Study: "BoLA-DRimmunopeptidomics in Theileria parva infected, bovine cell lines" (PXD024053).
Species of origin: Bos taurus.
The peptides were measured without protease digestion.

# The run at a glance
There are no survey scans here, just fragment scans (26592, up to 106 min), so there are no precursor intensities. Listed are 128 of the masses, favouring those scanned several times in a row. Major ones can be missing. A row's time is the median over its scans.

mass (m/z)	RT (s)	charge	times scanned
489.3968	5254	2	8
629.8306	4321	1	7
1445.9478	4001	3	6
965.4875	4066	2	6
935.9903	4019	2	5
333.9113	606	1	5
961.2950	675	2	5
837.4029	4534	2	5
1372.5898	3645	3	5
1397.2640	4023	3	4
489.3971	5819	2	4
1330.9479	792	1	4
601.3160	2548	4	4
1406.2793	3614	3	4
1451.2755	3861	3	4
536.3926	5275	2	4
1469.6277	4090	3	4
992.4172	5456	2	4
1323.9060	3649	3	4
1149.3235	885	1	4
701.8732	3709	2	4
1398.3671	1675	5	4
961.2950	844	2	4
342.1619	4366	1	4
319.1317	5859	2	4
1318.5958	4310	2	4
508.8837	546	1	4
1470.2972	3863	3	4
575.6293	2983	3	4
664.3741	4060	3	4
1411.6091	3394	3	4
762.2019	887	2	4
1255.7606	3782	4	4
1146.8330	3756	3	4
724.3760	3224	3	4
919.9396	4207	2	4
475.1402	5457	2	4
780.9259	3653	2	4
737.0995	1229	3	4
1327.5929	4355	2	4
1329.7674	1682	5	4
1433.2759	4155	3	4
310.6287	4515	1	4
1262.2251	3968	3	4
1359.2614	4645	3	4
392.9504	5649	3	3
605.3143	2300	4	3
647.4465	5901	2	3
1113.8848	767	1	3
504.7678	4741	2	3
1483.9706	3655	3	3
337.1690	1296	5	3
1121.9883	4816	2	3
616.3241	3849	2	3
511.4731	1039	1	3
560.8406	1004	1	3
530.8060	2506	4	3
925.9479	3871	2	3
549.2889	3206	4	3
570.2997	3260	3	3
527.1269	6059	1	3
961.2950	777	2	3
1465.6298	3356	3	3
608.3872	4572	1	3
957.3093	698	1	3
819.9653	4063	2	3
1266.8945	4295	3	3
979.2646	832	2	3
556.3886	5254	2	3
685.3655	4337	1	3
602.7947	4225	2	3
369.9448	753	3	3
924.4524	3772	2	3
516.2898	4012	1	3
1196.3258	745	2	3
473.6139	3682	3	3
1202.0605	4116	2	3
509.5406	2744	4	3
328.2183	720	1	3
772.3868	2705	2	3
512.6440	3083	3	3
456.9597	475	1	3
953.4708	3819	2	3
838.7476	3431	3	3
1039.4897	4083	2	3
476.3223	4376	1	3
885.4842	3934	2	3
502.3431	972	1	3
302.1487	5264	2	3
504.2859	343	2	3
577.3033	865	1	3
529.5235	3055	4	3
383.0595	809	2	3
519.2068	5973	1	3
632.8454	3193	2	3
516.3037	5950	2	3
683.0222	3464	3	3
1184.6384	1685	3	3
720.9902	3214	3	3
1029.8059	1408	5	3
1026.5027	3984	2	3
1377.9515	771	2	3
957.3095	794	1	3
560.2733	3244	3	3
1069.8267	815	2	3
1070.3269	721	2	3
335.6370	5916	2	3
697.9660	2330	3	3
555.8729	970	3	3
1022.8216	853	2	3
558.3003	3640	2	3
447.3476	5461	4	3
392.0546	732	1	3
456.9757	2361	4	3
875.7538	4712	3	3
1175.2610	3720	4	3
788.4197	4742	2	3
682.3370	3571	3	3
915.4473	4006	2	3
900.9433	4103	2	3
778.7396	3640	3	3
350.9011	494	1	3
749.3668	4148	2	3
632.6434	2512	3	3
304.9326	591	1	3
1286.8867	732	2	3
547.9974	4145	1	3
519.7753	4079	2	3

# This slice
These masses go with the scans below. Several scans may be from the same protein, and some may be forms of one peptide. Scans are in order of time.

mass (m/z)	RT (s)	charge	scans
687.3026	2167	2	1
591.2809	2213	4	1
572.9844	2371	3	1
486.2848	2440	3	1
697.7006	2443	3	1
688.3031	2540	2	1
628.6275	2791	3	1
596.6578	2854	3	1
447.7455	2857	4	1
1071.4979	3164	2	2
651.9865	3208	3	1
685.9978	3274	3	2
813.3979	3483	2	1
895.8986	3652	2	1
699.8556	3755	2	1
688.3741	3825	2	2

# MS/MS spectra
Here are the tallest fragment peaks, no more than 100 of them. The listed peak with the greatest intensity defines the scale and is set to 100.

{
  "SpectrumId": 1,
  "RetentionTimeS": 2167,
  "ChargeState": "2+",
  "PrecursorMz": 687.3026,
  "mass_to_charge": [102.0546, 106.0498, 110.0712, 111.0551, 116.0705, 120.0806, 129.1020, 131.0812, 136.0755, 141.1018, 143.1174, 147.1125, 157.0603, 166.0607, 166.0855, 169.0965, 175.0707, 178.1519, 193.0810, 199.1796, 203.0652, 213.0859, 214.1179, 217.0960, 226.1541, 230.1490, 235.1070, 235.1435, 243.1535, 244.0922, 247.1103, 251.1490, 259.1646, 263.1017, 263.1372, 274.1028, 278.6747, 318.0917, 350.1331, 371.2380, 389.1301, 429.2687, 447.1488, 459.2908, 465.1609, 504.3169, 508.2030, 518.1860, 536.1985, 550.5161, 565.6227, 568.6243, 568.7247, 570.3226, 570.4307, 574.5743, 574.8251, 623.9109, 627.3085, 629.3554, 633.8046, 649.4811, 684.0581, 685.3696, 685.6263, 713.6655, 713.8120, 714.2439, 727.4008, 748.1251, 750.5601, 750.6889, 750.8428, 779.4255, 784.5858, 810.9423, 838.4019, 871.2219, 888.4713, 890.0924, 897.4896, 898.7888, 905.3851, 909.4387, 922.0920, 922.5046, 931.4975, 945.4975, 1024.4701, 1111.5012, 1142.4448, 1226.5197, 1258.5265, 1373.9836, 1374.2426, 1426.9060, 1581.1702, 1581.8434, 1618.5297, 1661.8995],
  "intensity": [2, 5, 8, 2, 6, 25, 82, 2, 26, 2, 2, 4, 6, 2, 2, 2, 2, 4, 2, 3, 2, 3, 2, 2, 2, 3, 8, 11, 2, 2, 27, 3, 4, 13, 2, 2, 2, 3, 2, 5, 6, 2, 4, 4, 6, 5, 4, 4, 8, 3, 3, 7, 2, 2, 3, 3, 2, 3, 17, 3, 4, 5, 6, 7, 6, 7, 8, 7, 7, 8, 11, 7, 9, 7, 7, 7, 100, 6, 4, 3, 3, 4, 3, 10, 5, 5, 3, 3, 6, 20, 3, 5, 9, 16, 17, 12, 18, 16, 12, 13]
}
Shortlist:
#1 FDSDAPNPREEP [99%]
Matched peaks:
116.0705 → y1
627.3085 → y5
838.4019 → y7
909.4387 → y8
1024.4701 → y9
1111.5012 → y10
1226.5197 → y11
263.1017 → b2
350.1331 → b3
465.1609 → b4
536.1985 → b5
1258.5265 → b11
447.1488 → b4-H2O
518.1860 → b5-H2O
235.1070 → a2
508.2030 → a5
274.1028 → internal-SDA
318.0917 → internal-DSD
389.1301 → internal-DSDA
102.0546 → immonium E
120.0806 → immonium F

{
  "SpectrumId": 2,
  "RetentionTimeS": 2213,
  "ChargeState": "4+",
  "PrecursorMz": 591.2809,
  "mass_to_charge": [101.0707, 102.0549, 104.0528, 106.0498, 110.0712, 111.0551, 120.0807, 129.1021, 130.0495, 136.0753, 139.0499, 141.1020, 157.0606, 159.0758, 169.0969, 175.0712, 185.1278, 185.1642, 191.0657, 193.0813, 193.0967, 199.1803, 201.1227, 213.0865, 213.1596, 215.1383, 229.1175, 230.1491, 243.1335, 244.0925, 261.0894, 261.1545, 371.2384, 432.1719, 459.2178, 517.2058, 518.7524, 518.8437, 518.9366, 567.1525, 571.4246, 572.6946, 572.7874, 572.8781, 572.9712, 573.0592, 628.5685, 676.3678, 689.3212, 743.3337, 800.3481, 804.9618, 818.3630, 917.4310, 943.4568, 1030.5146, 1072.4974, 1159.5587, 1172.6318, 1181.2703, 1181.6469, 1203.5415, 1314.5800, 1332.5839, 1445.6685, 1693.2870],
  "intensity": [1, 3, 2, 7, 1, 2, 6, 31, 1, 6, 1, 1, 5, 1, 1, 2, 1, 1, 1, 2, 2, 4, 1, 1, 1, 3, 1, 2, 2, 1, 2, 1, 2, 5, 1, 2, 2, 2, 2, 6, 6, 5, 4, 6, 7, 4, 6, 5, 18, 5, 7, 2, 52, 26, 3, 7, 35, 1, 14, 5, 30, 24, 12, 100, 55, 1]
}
Shortlist:
#1 RKGEDQTQEMELVETRPSGDG [90%]
Matched peaks:
191.0657 → y2
432.1719 → y5
689.3212 → y7
818.3630 → y8
917.4310 → y9
459.2178 → y9++
1030.5146 → y10
1159.5587 → y11
943.4568 → b8
1072.4974 → b9
1203.5415 → b10
1332.5839 → b11
1445.6685 → b12
800.3481 → y8-H2O
1314.5800 → b11-H2O
185.1642 → internal-LV-CO
201.1227 → internal-VE-CO
213.1596 → internal-LV
215.1383 → internal-EL-CO
229.1175 → internal-VE
243.1335 → internal-EL
244.0925 → internal-DQ
261.0894 → internal-EM
101.0707 → immonium Q
102.0549 → immonium E
104.0528 → immonium M

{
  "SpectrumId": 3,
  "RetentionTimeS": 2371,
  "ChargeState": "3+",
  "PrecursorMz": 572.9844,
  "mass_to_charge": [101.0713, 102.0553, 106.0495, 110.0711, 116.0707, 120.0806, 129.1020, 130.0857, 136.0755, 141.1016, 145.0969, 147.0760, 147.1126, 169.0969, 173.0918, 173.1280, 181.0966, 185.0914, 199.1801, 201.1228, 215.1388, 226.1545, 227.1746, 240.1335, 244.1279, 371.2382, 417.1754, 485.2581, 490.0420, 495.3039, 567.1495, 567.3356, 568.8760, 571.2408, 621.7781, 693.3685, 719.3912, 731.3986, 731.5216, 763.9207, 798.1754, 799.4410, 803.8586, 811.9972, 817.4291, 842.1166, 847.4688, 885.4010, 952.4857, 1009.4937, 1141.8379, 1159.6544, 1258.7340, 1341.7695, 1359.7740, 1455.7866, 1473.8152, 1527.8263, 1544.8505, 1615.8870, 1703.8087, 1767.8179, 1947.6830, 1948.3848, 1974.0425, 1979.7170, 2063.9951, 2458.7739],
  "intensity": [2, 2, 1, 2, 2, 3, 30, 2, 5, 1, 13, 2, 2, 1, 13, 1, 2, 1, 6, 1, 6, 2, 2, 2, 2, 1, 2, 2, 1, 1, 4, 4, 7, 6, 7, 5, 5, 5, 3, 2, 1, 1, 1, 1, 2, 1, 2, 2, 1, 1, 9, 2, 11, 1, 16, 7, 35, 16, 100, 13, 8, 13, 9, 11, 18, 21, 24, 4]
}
Shortlist:
#1 TAANTVAQITKRKWE [99%]
Matched peaks:
847.4688 → y6
1159.6544 → y9
1258.7340 → y10
1359.7740 → y11
1473.8152 → y12
1544.8505 → y13
1615.8870 → y14
173.0918 → b2
244.1279 → b3
1341.7695 → y11-H2O
1527.8263 → y13-NH3
763.9207 → y13-H2O++
799.4410 → y14-H2O++
145.0969 → a2
173.1280 → internal-TV-CO
201.1228 → internal-TV
215.1388 → internal-IT
101.0713 → immonium Q
102.0553 → immonium E

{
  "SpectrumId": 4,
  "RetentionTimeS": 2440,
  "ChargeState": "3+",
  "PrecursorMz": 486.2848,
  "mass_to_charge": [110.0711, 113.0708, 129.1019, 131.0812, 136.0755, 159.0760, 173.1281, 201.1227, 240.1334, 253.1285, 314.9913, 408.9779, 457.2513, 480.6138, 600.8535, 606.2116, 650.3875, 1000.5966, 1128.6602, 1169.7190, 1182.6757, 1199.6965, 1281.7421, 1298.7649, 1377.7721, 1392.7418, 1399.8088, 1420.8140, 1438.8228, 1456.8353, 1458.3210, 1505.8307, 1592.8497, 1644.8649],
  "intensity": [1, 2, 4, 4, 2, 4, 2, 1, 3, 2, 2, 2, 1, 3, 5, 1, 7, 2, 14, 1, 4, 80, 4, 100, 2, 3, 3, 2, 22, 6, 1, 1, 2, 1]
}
Shortlist:
#1 GTVAQIIRRKWE [90%]
Matched peaks:
1000.5966 → y7
1128.6602 → y8
1199.6965 → y9
1298.7649 → y10
1399.8088 → y11
159.0760 → b2
1182.6757 → y9-NH3
1281.7421 → y10-NH3
240.1334 → b3-H2O
131.0812 → a2
1456.8353 → precursor
173.1281 → internal-TV-CO
201.1227 → internal-TV

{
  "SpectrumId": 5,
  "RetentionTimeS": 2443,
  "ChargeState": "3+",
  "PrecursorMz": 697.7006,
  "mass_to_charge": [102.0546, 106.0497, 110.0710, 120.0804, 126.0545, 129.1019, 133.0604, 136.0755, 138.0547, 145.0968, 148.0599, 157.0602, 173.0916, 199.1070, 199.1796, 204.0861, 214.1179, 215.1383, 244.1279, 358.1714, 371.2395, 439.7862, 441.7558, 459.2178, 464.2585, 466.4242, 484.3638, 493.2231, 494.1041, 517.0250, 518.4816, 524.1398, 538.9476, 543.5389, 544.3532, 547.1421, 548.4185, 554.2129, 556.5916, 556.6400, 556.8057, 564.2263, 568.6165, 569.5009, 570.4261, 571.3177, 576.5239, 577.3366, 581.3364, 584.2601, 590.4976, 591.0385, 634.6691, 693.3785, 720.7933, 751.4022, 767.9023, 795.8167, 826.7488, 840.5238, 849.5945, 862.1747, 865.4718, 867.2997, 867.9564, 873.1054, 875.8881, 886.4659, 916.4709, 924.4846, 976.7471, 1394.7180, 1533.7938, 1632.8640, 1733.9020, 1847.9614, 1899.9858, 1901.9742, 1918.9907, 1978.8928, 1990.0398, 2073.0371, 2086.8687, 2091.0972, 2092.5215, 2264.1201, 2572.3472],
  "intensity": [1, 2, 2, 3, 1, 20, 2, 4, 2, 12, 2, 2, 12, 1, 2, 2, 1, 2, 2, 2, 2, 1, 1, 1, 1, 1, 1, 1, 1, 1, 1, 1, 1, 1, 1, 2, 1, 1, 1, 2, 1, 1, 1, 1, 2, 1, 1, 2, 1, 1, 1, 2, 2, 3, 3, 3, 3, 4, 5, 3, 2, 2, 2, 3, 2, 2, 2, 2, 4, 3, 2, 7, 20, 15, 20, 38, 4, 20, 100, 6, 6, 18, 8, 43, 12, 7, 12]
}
Compared with scan 3, this peptide measures about 374.15 Da heavier. Shared peaks include scan 3's b2 and b3. Moved by the same mass: scan 3's y9 to 1533.7938 (y13 here), y10 to 1632.8640 (y14 here), y11 to 1733.9020 (y15 here), y12 to 1847.9614 (y16 here), y13 to 1918.9907 (y17 here).
Shortlist:
#1 TAANTVAQITKRKWETSGE [90%]
Matched peaks:
148.0599 → y1
1533.7938 → y13
1632.8640 → y14
1733.9020 → y15
1847.9614 → y16
924.4846 → y16++
1918.9907 → y17
1990.0398 → y18
173.0916 → b2
244.1279 → b3
358.1714 → b4
459.2178 → b5
1901.9742 → y17-NH3
145.0968 → a2
215.1383 → internal-IT
102.0546 → immonium E

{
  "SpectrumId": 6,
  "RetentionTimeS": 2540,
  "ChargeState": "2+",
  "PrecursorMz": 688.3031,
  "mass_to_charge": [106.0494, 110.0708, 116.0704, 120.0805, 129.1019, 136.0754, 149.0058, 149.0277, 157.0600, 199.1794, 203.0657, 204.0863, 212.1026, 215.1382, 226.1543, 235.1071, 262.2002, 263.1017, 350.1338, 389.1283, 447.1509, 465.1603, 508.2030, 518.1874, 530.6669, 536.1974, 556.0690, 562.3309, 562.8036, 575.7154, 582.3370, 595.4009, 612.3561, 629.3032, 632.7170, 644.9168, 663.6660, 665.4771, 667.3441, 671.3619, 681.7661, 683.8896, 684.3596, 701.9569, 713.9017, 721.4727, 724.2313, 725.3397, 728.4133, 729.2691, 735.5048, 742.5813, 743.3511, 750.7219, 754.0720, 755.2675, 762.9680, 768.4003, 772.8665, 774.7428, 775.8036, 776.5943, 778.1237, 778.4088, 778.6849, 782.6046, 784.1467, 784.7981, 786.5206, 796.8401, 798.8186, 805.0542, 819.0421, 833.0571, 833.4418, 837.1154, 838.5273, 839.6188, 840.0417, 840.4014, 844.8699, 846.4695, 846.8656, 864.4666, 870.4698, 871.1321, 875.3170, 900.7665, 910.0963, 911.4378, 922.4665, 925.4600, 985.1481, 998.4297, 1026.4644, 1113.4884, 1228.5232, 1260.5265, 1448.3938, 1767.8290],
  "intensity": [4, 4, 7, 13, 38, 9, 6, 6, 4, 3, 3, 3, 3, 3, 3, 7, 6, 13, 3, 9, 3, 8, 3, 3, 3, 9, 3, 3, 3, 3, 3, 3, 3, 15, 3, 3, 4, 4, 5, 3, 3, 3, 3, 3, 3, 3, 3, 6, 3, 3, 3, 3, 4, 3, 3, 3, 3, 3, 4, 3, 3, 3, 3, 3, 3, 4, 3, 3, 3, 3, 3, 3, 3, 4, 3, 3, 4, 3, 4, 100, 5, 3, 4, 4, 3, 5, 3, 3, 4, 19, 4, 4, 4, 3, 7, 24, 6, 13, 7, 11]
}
Shortlist:
#1 FDSDAPNPRMEP [99%]
Matched peaks:
116.0704 → y1
629.3032 → y5
743.3511 → y6
840.4014 → y7
911.4378 → y8
1026.4644 → y9
1113.4884 → y10
1228.5232 → y11
263.1017 → b2
350.1338 → b3
465.1603 → b4
536.1974 → b5
1260.5265 → b11
725.3397 → y6-H2O
447.1509 → b4-H2O
518.1874 → b5-H2O
235.1071 → a2
508.2030 → a5
203.0657 → internal-DS
212.1026 → internal-PN
389.1283 → internal-DSDA
120.0805 → immonium F

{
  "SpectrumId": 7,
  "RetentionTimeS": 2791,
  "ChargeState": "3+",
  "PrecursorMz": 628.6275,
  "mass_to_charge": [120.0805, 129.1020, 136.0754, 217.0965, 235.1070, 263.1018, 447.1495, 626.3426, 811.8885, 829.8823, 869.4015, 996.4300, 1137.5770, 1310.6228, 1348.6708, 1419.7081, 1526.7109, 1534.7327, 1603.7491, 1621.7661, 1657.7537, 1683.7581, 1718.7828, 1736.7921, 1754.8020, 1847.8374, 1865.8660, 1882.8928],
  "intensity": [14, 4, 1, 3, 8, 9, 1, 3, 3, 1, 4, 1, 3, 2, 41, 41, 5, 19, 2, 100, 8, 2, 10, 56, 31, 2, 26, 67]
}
Compared with scan 1, this peptide measures about 510.27 Da heavier. Shared peaks include scan 1's b2. Moved by the same mass: scan 1's y1 to 626.3426 (y5 here), y5 to 1137.5770 (y9 here), y7 to 1348.6708 (y11 here), y8 to 1419.7081 (y12 here), y9 to 1534.7327 (y13 here).
Shortlist:
#1 FDSDAPNPREEPRAPW [90%]
Matched peaks:
626.3426 → y5
1137.5770 → y9
1348.6708 → y11
1419.7081 → y12
1534.7327 → y13
1621.7661 → y14
1736.7921 → y15
263.1018 → b2
1603.7491 → y14-H2O
1718.7828 → y15-H2O
447.1495 → b4-H2O
235.1070 → a2
120.0805 → immonium F

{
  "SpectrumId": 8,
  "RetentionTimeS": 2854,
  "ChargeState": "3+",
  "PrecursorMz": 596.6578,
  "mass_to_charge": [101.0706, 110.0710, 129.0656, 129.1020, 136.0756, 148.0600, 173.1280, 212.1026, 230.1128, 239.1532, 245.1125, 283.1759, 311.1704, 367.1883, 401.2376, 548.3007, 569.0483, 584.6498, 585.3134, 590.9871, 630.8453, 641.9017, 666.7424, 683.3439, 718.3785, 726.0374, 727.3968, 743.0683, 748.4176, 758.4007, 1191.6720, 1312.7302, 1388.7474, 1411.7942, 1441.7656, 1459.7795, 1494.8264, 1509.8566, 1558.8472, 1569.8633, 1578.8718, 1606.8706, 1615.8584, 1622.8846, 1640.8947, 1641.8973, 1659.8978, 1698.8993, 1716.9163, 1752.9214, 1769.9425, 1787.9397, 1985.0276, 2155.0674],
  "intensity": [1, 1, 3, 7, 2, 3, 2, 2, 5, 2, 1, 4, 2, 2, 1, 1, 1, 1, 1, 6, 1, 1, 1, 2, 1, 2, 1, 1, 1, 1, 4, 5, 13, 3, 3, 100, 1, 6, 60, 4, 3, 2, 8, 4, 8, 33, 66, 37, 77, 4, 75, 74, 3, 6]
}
Shortlist:
#1 AGTVAQIIRRKWEME [99%]
Matched peaks:
148.0600 → y1
630.8453 → y9++
1388.7474 → y10
1459.7795 → y11
1558.8472 → y12
1659.8978 → y13
1716.9163 → y14
129.0656 → b2
230.1128 → b3
1509.8566 → b13
1640.8947 → b14
1441.7656 → y11-H2O
1641.8973 → y13-H2O
1698.8993 → y14-H2O
212.1026 → b3-H2O
311.1704 → b4-H2O
1622.8846 → b14-H2O
101.0706 → a2

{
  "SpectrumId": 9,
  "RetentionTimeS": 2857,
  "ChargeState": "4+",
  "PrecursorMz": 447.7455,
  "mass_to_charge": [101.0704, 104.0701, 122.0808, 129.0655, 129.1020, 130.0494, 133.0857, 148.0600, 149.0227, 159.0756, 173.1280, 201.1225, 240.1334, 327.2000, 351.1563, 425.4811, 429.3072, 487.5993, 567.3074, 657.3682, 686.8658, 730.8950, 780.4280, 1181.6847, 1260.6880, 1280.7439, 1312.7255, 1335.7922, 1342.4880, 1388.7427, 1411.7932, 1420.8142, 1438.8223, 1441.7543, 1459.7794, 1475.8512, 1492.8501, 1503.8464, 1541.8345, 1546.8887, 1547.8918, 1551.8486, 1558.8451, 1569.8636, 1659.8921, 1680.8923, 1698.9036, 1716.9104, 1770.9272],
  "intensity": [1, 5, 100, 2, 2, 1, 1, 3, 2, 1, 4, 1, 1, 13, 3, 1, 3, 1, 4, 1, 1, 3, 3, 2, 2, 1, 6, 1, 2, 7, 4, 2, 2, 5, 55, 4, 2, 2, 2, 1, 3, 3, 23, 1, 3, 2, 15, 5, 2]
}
The same neutral mass as scan 8, at another charge and at about the same time. Recurring here: scan 8's b2, y1, y10, y11, y12, y13 and y14.
Shortlist:
#1 AGTVAQIIRRKWEME [99%]
Matched peaks:
148.0600 → y1
1260.6880 → y9
1388.7427 → y10
1459.7794 → y11
1558.8451 → y12
1659.8921 → y13
1716.9104 → y14
129.0655 → b2
130.0494 → y1-H2O
1541.8345 → y12-NH3
1698.9036 → y14-H2O
101.0704 → a2

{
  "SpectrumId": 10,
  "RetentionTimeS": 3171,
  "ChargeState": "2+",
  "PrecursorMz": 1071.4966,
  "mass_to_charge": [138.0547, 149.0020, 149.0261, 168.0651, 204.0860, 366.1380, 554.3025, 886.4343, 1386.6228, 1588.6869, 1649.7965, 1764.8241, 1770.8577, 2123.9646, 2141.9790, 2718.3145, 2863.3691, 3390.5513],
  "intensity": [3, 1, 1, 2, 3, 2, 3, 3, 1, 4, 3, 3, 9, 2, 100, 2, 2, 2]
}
Shortlist:
#1 YVDDTQFVRFDSDAPNPR [60%]
Matched peaks:
554.3025 → y5
1649.7965 → y14
1764.8241 → y15
1386.6228 → b11
1588.6869 → b13
2141.9790 → precursor

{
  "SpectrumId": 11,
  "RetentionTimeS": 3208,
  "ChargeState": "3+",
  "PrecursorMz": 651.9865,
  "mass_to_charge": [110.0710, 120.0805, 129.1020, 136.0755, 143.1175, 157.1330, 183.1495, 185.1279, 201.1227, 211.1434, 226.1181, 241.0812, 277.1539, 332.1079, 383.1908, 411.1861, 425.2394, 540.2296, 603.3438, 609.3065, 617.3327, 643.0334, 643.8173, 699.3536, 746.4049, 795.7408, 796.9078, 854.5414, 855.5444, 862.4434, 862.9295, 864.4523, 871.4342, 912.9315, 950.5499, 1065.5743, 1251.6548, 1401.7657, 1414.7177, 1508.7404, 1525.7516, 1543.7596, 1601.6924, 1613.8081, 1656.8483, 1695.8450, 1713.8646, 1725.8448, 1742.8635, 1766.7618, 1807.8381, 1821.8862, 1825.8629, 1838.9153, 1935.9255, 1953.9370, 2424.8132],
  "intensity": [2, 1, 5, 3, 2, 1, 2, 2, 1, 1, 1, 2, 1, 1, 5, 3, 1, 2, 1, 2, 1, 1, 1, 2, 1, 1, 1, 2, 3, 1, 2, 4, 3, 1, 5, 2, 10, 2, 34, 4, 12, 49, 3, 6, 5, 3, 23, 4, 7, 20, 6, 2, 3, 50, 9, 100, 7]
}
Shortlist:
#1 (-17.03)-QEGLEYWDRNTRIYK [99%]
Matched peaks:
950.5499 → y7
1065.5743 → y8
1251.6548 → y9
1414.7177 → y10
1543.7596 → y11
1656.8483 → y12
1713.8646 → y13
241.0812 → b2
411.1861 → b4
540.2296 → b5
1807.8381 → b14
129.1020 → y1-H2O
699.3536 → y10-NH3++
1525.7516 → y11-H2O
1695.8450 → y13-H2O
383.1908 → a4
1953.9370 → precursor
136.0755 → immonium Y

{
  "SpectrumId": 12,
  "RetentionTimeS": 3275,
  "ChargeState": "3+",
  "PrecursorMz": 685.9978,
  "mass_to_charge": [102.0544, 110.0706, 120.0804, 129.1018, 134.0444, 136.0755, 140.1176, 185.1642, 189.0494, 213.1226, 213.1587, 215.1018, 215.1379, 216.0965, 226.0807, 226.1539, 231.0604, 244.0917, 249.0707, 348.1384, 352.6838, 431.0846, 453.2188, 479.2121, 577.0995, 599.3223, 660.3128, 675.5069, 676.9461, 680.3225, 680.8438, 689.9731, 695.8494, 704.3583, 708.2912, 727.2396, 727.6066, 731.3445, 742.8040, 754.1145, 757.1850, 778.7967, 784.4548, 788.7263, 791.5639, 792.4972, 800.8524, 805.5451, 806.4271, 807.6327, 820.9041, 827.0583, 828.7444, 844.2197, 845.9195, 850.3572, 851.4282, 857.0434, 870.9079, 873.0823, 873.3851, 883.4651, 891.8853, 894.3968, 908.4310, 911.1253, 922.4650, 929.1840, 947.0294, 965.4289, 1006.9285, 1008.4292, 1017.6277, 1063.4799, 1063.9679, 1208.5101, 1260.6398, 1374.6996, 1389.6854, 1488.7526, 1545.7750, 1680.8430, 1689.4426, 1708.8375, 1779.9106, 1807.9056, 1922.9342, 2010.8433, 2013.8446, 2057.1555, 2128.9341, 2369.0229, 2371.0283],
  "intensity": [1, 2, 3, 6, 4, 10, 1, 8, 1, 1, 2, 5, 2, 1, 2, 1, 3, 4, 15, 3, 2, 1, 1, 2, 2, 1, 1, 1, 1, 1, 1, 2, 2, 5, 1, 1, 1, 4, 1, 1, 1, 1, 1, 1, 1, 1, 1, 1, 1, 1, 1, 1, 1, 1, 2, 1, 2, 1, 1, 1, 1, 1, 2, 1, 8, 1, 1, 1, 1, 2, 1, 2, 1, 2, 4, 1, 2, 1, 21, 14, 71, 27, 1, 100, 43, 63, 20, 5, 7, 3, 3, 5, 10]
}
Shortlist:
#1 SRPGFGEPRYLEVGYVDD [90%]
Matched peaks:
134.0444 → y1
249.0707 → y2
348.1384 → y3
731.3445 → b7
1260.6398 → b11
1389.6854 → b12
1488.7526 → b13
1545.7750 → b14
1708.8375 → b15
1807.9056 → b16
1922.9342 → b17
231.0604 → y2-H2O
845.9195 → b15-H2O++
1680.8430 → a15
1779.9106 → a16
680.3225 → precursor-NH3+++
215.1018 → internal-VD
102.0544 → immonium E
120.0804 → immonium F
136.0755 → immonium Y

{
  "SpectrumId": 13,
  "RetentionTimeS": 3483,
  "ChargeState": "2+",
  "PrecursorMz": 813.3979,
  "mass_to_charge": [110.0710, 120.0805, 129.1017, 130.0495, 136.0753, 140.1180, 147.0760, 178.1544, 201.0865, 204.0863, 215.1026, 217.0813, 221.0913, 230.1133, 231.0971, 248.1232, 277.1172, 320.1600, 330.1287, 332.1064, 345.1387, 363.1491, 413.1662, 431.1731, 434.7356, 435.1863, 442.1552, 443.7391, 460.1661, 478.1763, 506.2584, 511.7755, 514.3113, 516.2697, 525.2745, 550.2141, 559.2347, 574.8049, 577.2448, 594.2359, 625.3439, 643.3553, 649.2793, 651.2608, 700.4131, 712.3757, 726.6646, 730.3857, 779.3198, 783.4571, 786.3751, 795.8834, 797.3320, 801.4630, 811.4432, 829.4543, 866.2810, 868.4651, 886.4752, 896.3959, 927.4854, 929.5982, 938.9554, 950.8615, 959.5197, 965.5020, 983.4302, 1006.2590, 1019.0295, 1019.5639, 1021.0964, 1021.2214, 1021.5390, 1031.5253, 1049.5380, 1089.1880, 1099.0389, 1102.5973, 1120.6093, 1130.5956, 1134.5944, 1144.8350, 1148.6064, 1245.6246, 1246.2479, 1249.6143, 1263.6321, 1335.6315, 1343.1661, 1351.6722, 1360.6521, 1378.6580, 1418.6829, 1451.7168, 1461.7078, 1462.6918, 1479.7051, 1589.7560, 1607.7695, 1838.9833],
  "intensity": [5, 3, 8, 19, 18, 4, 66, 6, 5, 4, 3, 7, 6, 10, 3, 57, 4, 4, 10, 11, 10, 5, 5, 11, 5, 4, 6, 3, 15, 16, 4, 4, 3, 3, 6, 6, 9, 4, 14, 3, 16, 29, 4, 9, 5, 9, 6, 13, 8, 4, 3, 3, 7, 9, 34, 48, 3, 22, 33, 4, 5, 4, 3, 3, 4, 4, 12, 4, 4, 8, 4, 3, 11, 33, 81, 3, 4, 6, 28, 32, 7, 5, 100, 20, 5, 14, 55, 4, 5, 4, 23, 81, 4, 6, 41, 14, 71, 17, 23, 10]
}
Shortlist:
#1 EPRFISVGYVDDTQ [99%]
Matched peaks:
147.0760 → y1
248.1232 → y2
363.1491 → y3
478.1763 → y4
577.2448 → y5
797.3320 → y7
896.3959 → y8
983.4302 → y9
643.3553 → b5
730.3857 → b6
829.4543 → b7
886.4752 → b8
443.7391 → b8++
1049.5380 → b9
525.2745 → b9++
1148.6064 → b10
574.8049 → b10++
1263.6321 → b11
1378.6580 → b12
1479.7051 → b13
130.0495 → y1-NH3
230.1133 → y2-H2O
231.0971 → y2-NH3
345.1387 → y3-H2O
460.1661 → y4-H2O
559.2347 → y5-H2O
779.3198 → y7-H2O
625.3439 → b5-H2O
712.3757 → b6-H2O
811.4432 → b7-H2O
868.4651 → b8-H2O
434.7356 → b8-H2O++
1031.5253 → b9-H2O
516.2697 → b9-H2O++
1130.5956 → b10-H2O
1245.6246 → b11-H2O
1360.6521 → b12-H2O
1461.7078 → b13-H2O
1462.6918 → b13-NH3
801.4630 → a7
1021.5390 → a9
1120.6093 → a10
1451.7168 → a13
215.1026 → internal-VD
217.0813 → internal-DT
221.0913 → internal-GY
320.1600 → internal-VGY
330.1287 → internal-VDD
332.1064 → internal-DDT
431.1731 → internal-VDDT
435.1863 → internal-GYVD
514.3113 → internal-PRFI
700.4131 → internal-PRFISV
120.0805 → immonium F
136.0753 → immonium Y

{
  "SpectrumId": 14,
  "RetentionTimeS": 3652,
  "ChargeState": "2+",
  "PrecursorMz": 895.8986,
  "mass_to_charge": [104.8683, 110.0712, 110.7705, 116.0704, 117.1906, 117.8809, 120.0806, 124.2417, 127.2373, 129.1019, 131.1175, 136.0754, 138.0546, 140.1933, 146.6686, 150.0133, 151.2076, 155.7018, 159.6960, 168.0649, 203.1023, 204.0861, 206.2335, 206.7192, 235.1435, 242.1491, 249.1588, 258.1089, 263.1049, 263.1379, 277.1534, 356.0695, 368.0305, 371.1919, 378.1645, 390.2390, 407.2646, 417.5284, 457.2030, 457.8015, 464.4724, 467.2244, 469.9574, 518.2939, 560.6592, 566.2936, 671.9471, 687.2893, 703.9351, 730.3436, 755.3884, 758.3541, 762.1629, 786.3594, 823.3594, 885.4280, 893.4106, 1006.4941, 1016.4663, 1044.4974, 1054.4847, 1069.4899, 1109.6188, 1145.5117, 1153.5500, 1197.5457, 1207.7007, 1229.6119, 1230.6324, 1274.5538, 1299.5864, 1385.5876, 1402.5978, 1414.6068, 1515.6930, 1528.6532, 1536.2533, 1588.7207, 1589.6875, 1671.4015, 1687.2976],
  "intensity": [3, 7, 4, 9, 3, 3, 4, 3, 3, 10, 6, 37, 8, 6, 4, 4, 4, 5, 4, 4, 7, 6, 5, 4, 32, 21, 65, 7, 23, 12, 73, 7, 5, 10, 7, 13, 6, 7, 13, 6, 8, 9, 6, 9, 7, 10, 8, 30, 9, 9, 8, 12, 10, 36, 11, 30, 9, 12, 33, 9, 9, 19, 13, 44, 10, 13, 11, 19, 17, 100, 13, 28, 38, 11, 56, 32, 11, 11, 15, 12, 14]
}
Shortlist:
#1 YVDDTQFVRFDSDSP [99%]
Matched peaks:
116.0704 → y1
203.1023 → y2
823.3594 → y7
1069.4899 → y9
1197.5457 → y10
1528.6532 → y13
263.1379 → b2
378.1645 → b3
235.1435 → a2
120.0806 → immonium F
136.0754 → immonium Y
Looks chimeric with: YIIQEEMVVTEHVSD (2+), giving b2 277.1534, b3 390.2390, y4 457.2030, b4 518.2939, y6 687.2893, y7 786.3594, y8 885.4280, b8 1006.4941, y9 1016.4663, y10 1145.5117, y11 1274.5538, y13 1515.6930

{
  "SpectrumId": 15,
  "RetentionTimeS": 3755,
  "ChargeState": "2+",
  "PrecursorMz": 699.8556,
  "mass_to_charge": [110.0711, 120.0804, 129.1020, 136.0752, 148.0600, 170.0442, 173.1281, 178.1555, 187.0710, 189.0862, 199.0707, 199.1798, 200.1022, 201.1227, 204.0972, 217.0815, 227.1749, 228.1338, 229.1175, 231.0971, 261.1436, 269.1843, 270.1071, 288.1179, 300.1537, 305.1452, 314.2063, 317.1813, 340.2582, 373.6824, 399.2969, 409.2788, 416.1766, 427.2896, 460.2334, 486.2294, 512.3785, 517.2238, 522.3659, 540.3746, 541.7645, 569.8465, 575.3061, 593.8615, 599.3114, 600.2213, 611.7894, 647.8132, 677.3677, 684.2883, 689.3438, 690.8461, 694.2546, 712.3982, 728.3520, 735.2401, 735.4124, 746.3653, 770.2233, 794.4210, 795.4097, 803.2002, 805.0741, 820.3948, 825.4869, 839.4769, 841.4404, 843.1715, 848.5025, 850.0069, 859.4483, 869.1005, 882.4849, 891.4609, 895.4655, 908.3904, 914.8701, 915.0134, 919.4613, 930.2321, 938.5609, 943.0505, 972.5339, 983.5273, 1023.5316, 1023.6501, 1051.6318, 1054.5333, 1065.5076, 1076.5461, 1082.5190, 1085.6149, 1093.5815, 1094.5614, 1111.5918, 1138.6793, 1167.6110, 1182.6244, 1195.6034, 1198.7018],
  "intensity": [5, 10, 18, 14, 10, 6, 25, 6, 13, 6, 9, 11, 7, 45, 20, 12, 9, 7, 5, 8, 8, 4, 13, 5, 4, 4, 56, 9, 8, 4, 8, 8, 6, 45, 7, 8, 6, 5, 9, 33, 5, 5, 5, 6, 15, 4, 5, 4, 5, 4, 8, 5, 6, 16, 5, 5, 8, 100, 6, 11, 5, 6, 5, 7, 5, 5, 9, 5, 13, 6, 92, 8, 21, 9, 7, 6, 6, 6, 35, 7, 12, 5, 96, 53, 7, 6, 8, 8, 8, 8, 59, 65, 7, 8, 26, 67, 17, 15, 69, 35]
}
Shortlist:
#1 DTAQTFRVYLNA [99%]
Matched peaks:
204.0972 → y2
317.1813 → y3
735.4124 → y6
882.4849 → y7
983.5273 → y8
1111.5918 → y9
1182.6244 → y10
217.0815 → b2
288.1179 → b3
416.1766 → b4
517.2238 → b5
820.3948 → b7
919.4613 → b8
460.2334 → b8++
1082.5190 → b9
541.7645 → b9++
1195.6034 → b10
187.0710 → y2-NH3
300.1537 → y3-NH3
1093.5815 → y9-H2O
1094.5614 → y9-NH3
199.0707 → b2-H2O
270.1071 → b3-H2O
189.0862 → a2
891.4609 → a8
1054.5333 → a9
1167.6110 → a10
690.8461 → precursor-H2O++
120.0804 → immonium F
136.0752 → immonium Y

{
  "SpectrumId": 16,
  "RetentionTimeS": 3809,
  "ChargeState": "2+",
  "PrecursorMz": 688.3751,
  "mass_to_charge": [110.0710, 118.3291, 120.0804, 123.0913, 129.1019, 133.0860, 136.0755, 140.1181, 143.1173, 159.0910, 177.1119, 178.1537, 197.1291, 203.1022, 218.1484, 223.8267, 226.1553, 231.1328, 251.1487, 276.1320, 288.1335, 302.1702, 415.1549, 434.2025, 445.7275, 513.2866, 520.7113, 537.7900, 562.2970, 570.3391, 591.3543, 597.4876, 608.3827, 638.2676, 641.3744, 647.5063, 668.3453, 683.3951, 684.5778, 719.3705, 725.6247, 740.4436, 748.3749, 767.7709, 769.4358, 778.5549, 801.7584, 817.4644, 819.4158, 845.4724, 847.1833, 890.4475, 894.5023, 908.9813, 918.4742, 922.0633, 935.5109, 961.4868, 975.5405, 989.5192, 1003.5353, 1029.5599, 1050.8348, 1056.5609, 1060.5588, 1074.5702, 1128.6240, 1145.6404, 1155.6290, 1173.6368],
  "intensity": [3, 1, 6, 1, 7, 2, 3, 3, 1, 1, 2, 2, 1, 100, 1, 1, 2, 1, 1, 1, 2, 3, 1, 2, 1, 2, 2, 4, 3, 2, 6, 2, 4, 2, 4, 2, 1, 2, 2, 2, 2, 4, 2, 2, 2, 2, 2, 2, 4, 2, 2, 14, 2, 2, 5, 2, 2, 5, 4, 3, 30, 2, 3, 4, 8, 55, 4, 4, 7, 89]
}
Shortlist:
#1 GTFQKWAALAVPS [99%]
Matched peaks:
203.1022 → y2
302.1702 → y3
434.2025 → b4
562.2970 → b5
748.3749 → b6
819.4158 → b7
890.4475 → b8
445.7275 → b8++
1003.5353 → b9
1074.5702 → b10
537.7900 → b10++
1173.6368 → b11
288.1335 → b3-H2O
1056.5609 → b10-H2O
1155.6290 → b11-H2O
975.5405 → a9
1145.6404 → a11
197.1291 → internal-VP
276.1320 → internal-FQ
120.0804 → immonium F
159.0910 → immonium W

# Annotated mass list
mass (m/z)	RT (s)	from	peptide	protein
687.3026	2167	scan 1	FDSDAPNPREEP	a variant or close relative of MHC class I antigen (A0A7S6SPV5)
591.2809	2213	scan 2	RKGEDQTQEMELVETRPSGDG	a variant or close relative of MHC class I antigen (A0A7S6SPV5)
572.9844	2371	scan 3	TAANTVAQITKRKWE	a variant or close relative of MHC class I antigen (A0A7S6SPV5)
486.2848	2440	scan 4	GTVAQIIRRKWE	a variant or close relative of MHC class I antigen (A0A7S6SPV5)
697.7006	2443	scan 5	TAANTVAQITKRKWETSGE	a variant or close relative of MHC class I antigen (A0A7S6SPV5)
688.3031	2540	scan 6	FDSDAPNPRMEP	a variant or close relative of MHC class I antigen (A0A7S6SPV5)
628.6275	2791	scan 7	FDSDAPNPREEPRAPW	a variant or close relative of MHC class I antigen (A0A7S6SPV5)
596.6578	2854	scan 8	AGTVAQIIRRKWEME	a variant or close relative of MHC class I antigen (A0A7S6SPV5)
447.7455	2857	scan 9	AGTVAQIIRRKWEME	a variant or close relative of MHC class I antigen (A0A7S6SPV5)
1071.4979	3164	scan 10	YVDDTQFVRFDSDAPNPR (uncertain)	a variant or close relative of MHC class I antigen (A0A7S6SPV5), if the peptide is right
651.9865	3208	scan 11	(-17.03)-QEGLEYWDRNTRIYK	a variant or close relative of MHC class I antigen (A0A7S6SPV5)
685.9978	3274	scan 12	SRPGFGEPRYLEVGYVDD	a variant or close relative of MHC class I antigen (A0A7S6SPV5)
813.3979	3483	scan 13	EPRFISVGYVDDTQ	a variant or close relative of MHC class I antigen (A0A7S6SPV5)
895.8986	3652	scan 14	YVDDTQFVRFDSDSP	a variant or close relative of MHC class I antigen (A0A7S6SPV5)
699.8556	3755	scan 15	DTAQTFRVYLNA	a variant or close relative of MHC class I antigen (A0A7S6SPV5)
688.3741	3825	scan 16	GTFQKWAALAVPS	a variant or close relative of MHC class I antigen (A0A7S6SPV5)

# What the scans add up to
- Scans 1, 2, 3, 4, 5, 6, 7, 8, 9, 11, 12, 13, 14, 15 and 16: 14 peptides of MHC class I antigen (A0A7S6SPV5) or of its close relatives. Scan 10 may belong here too.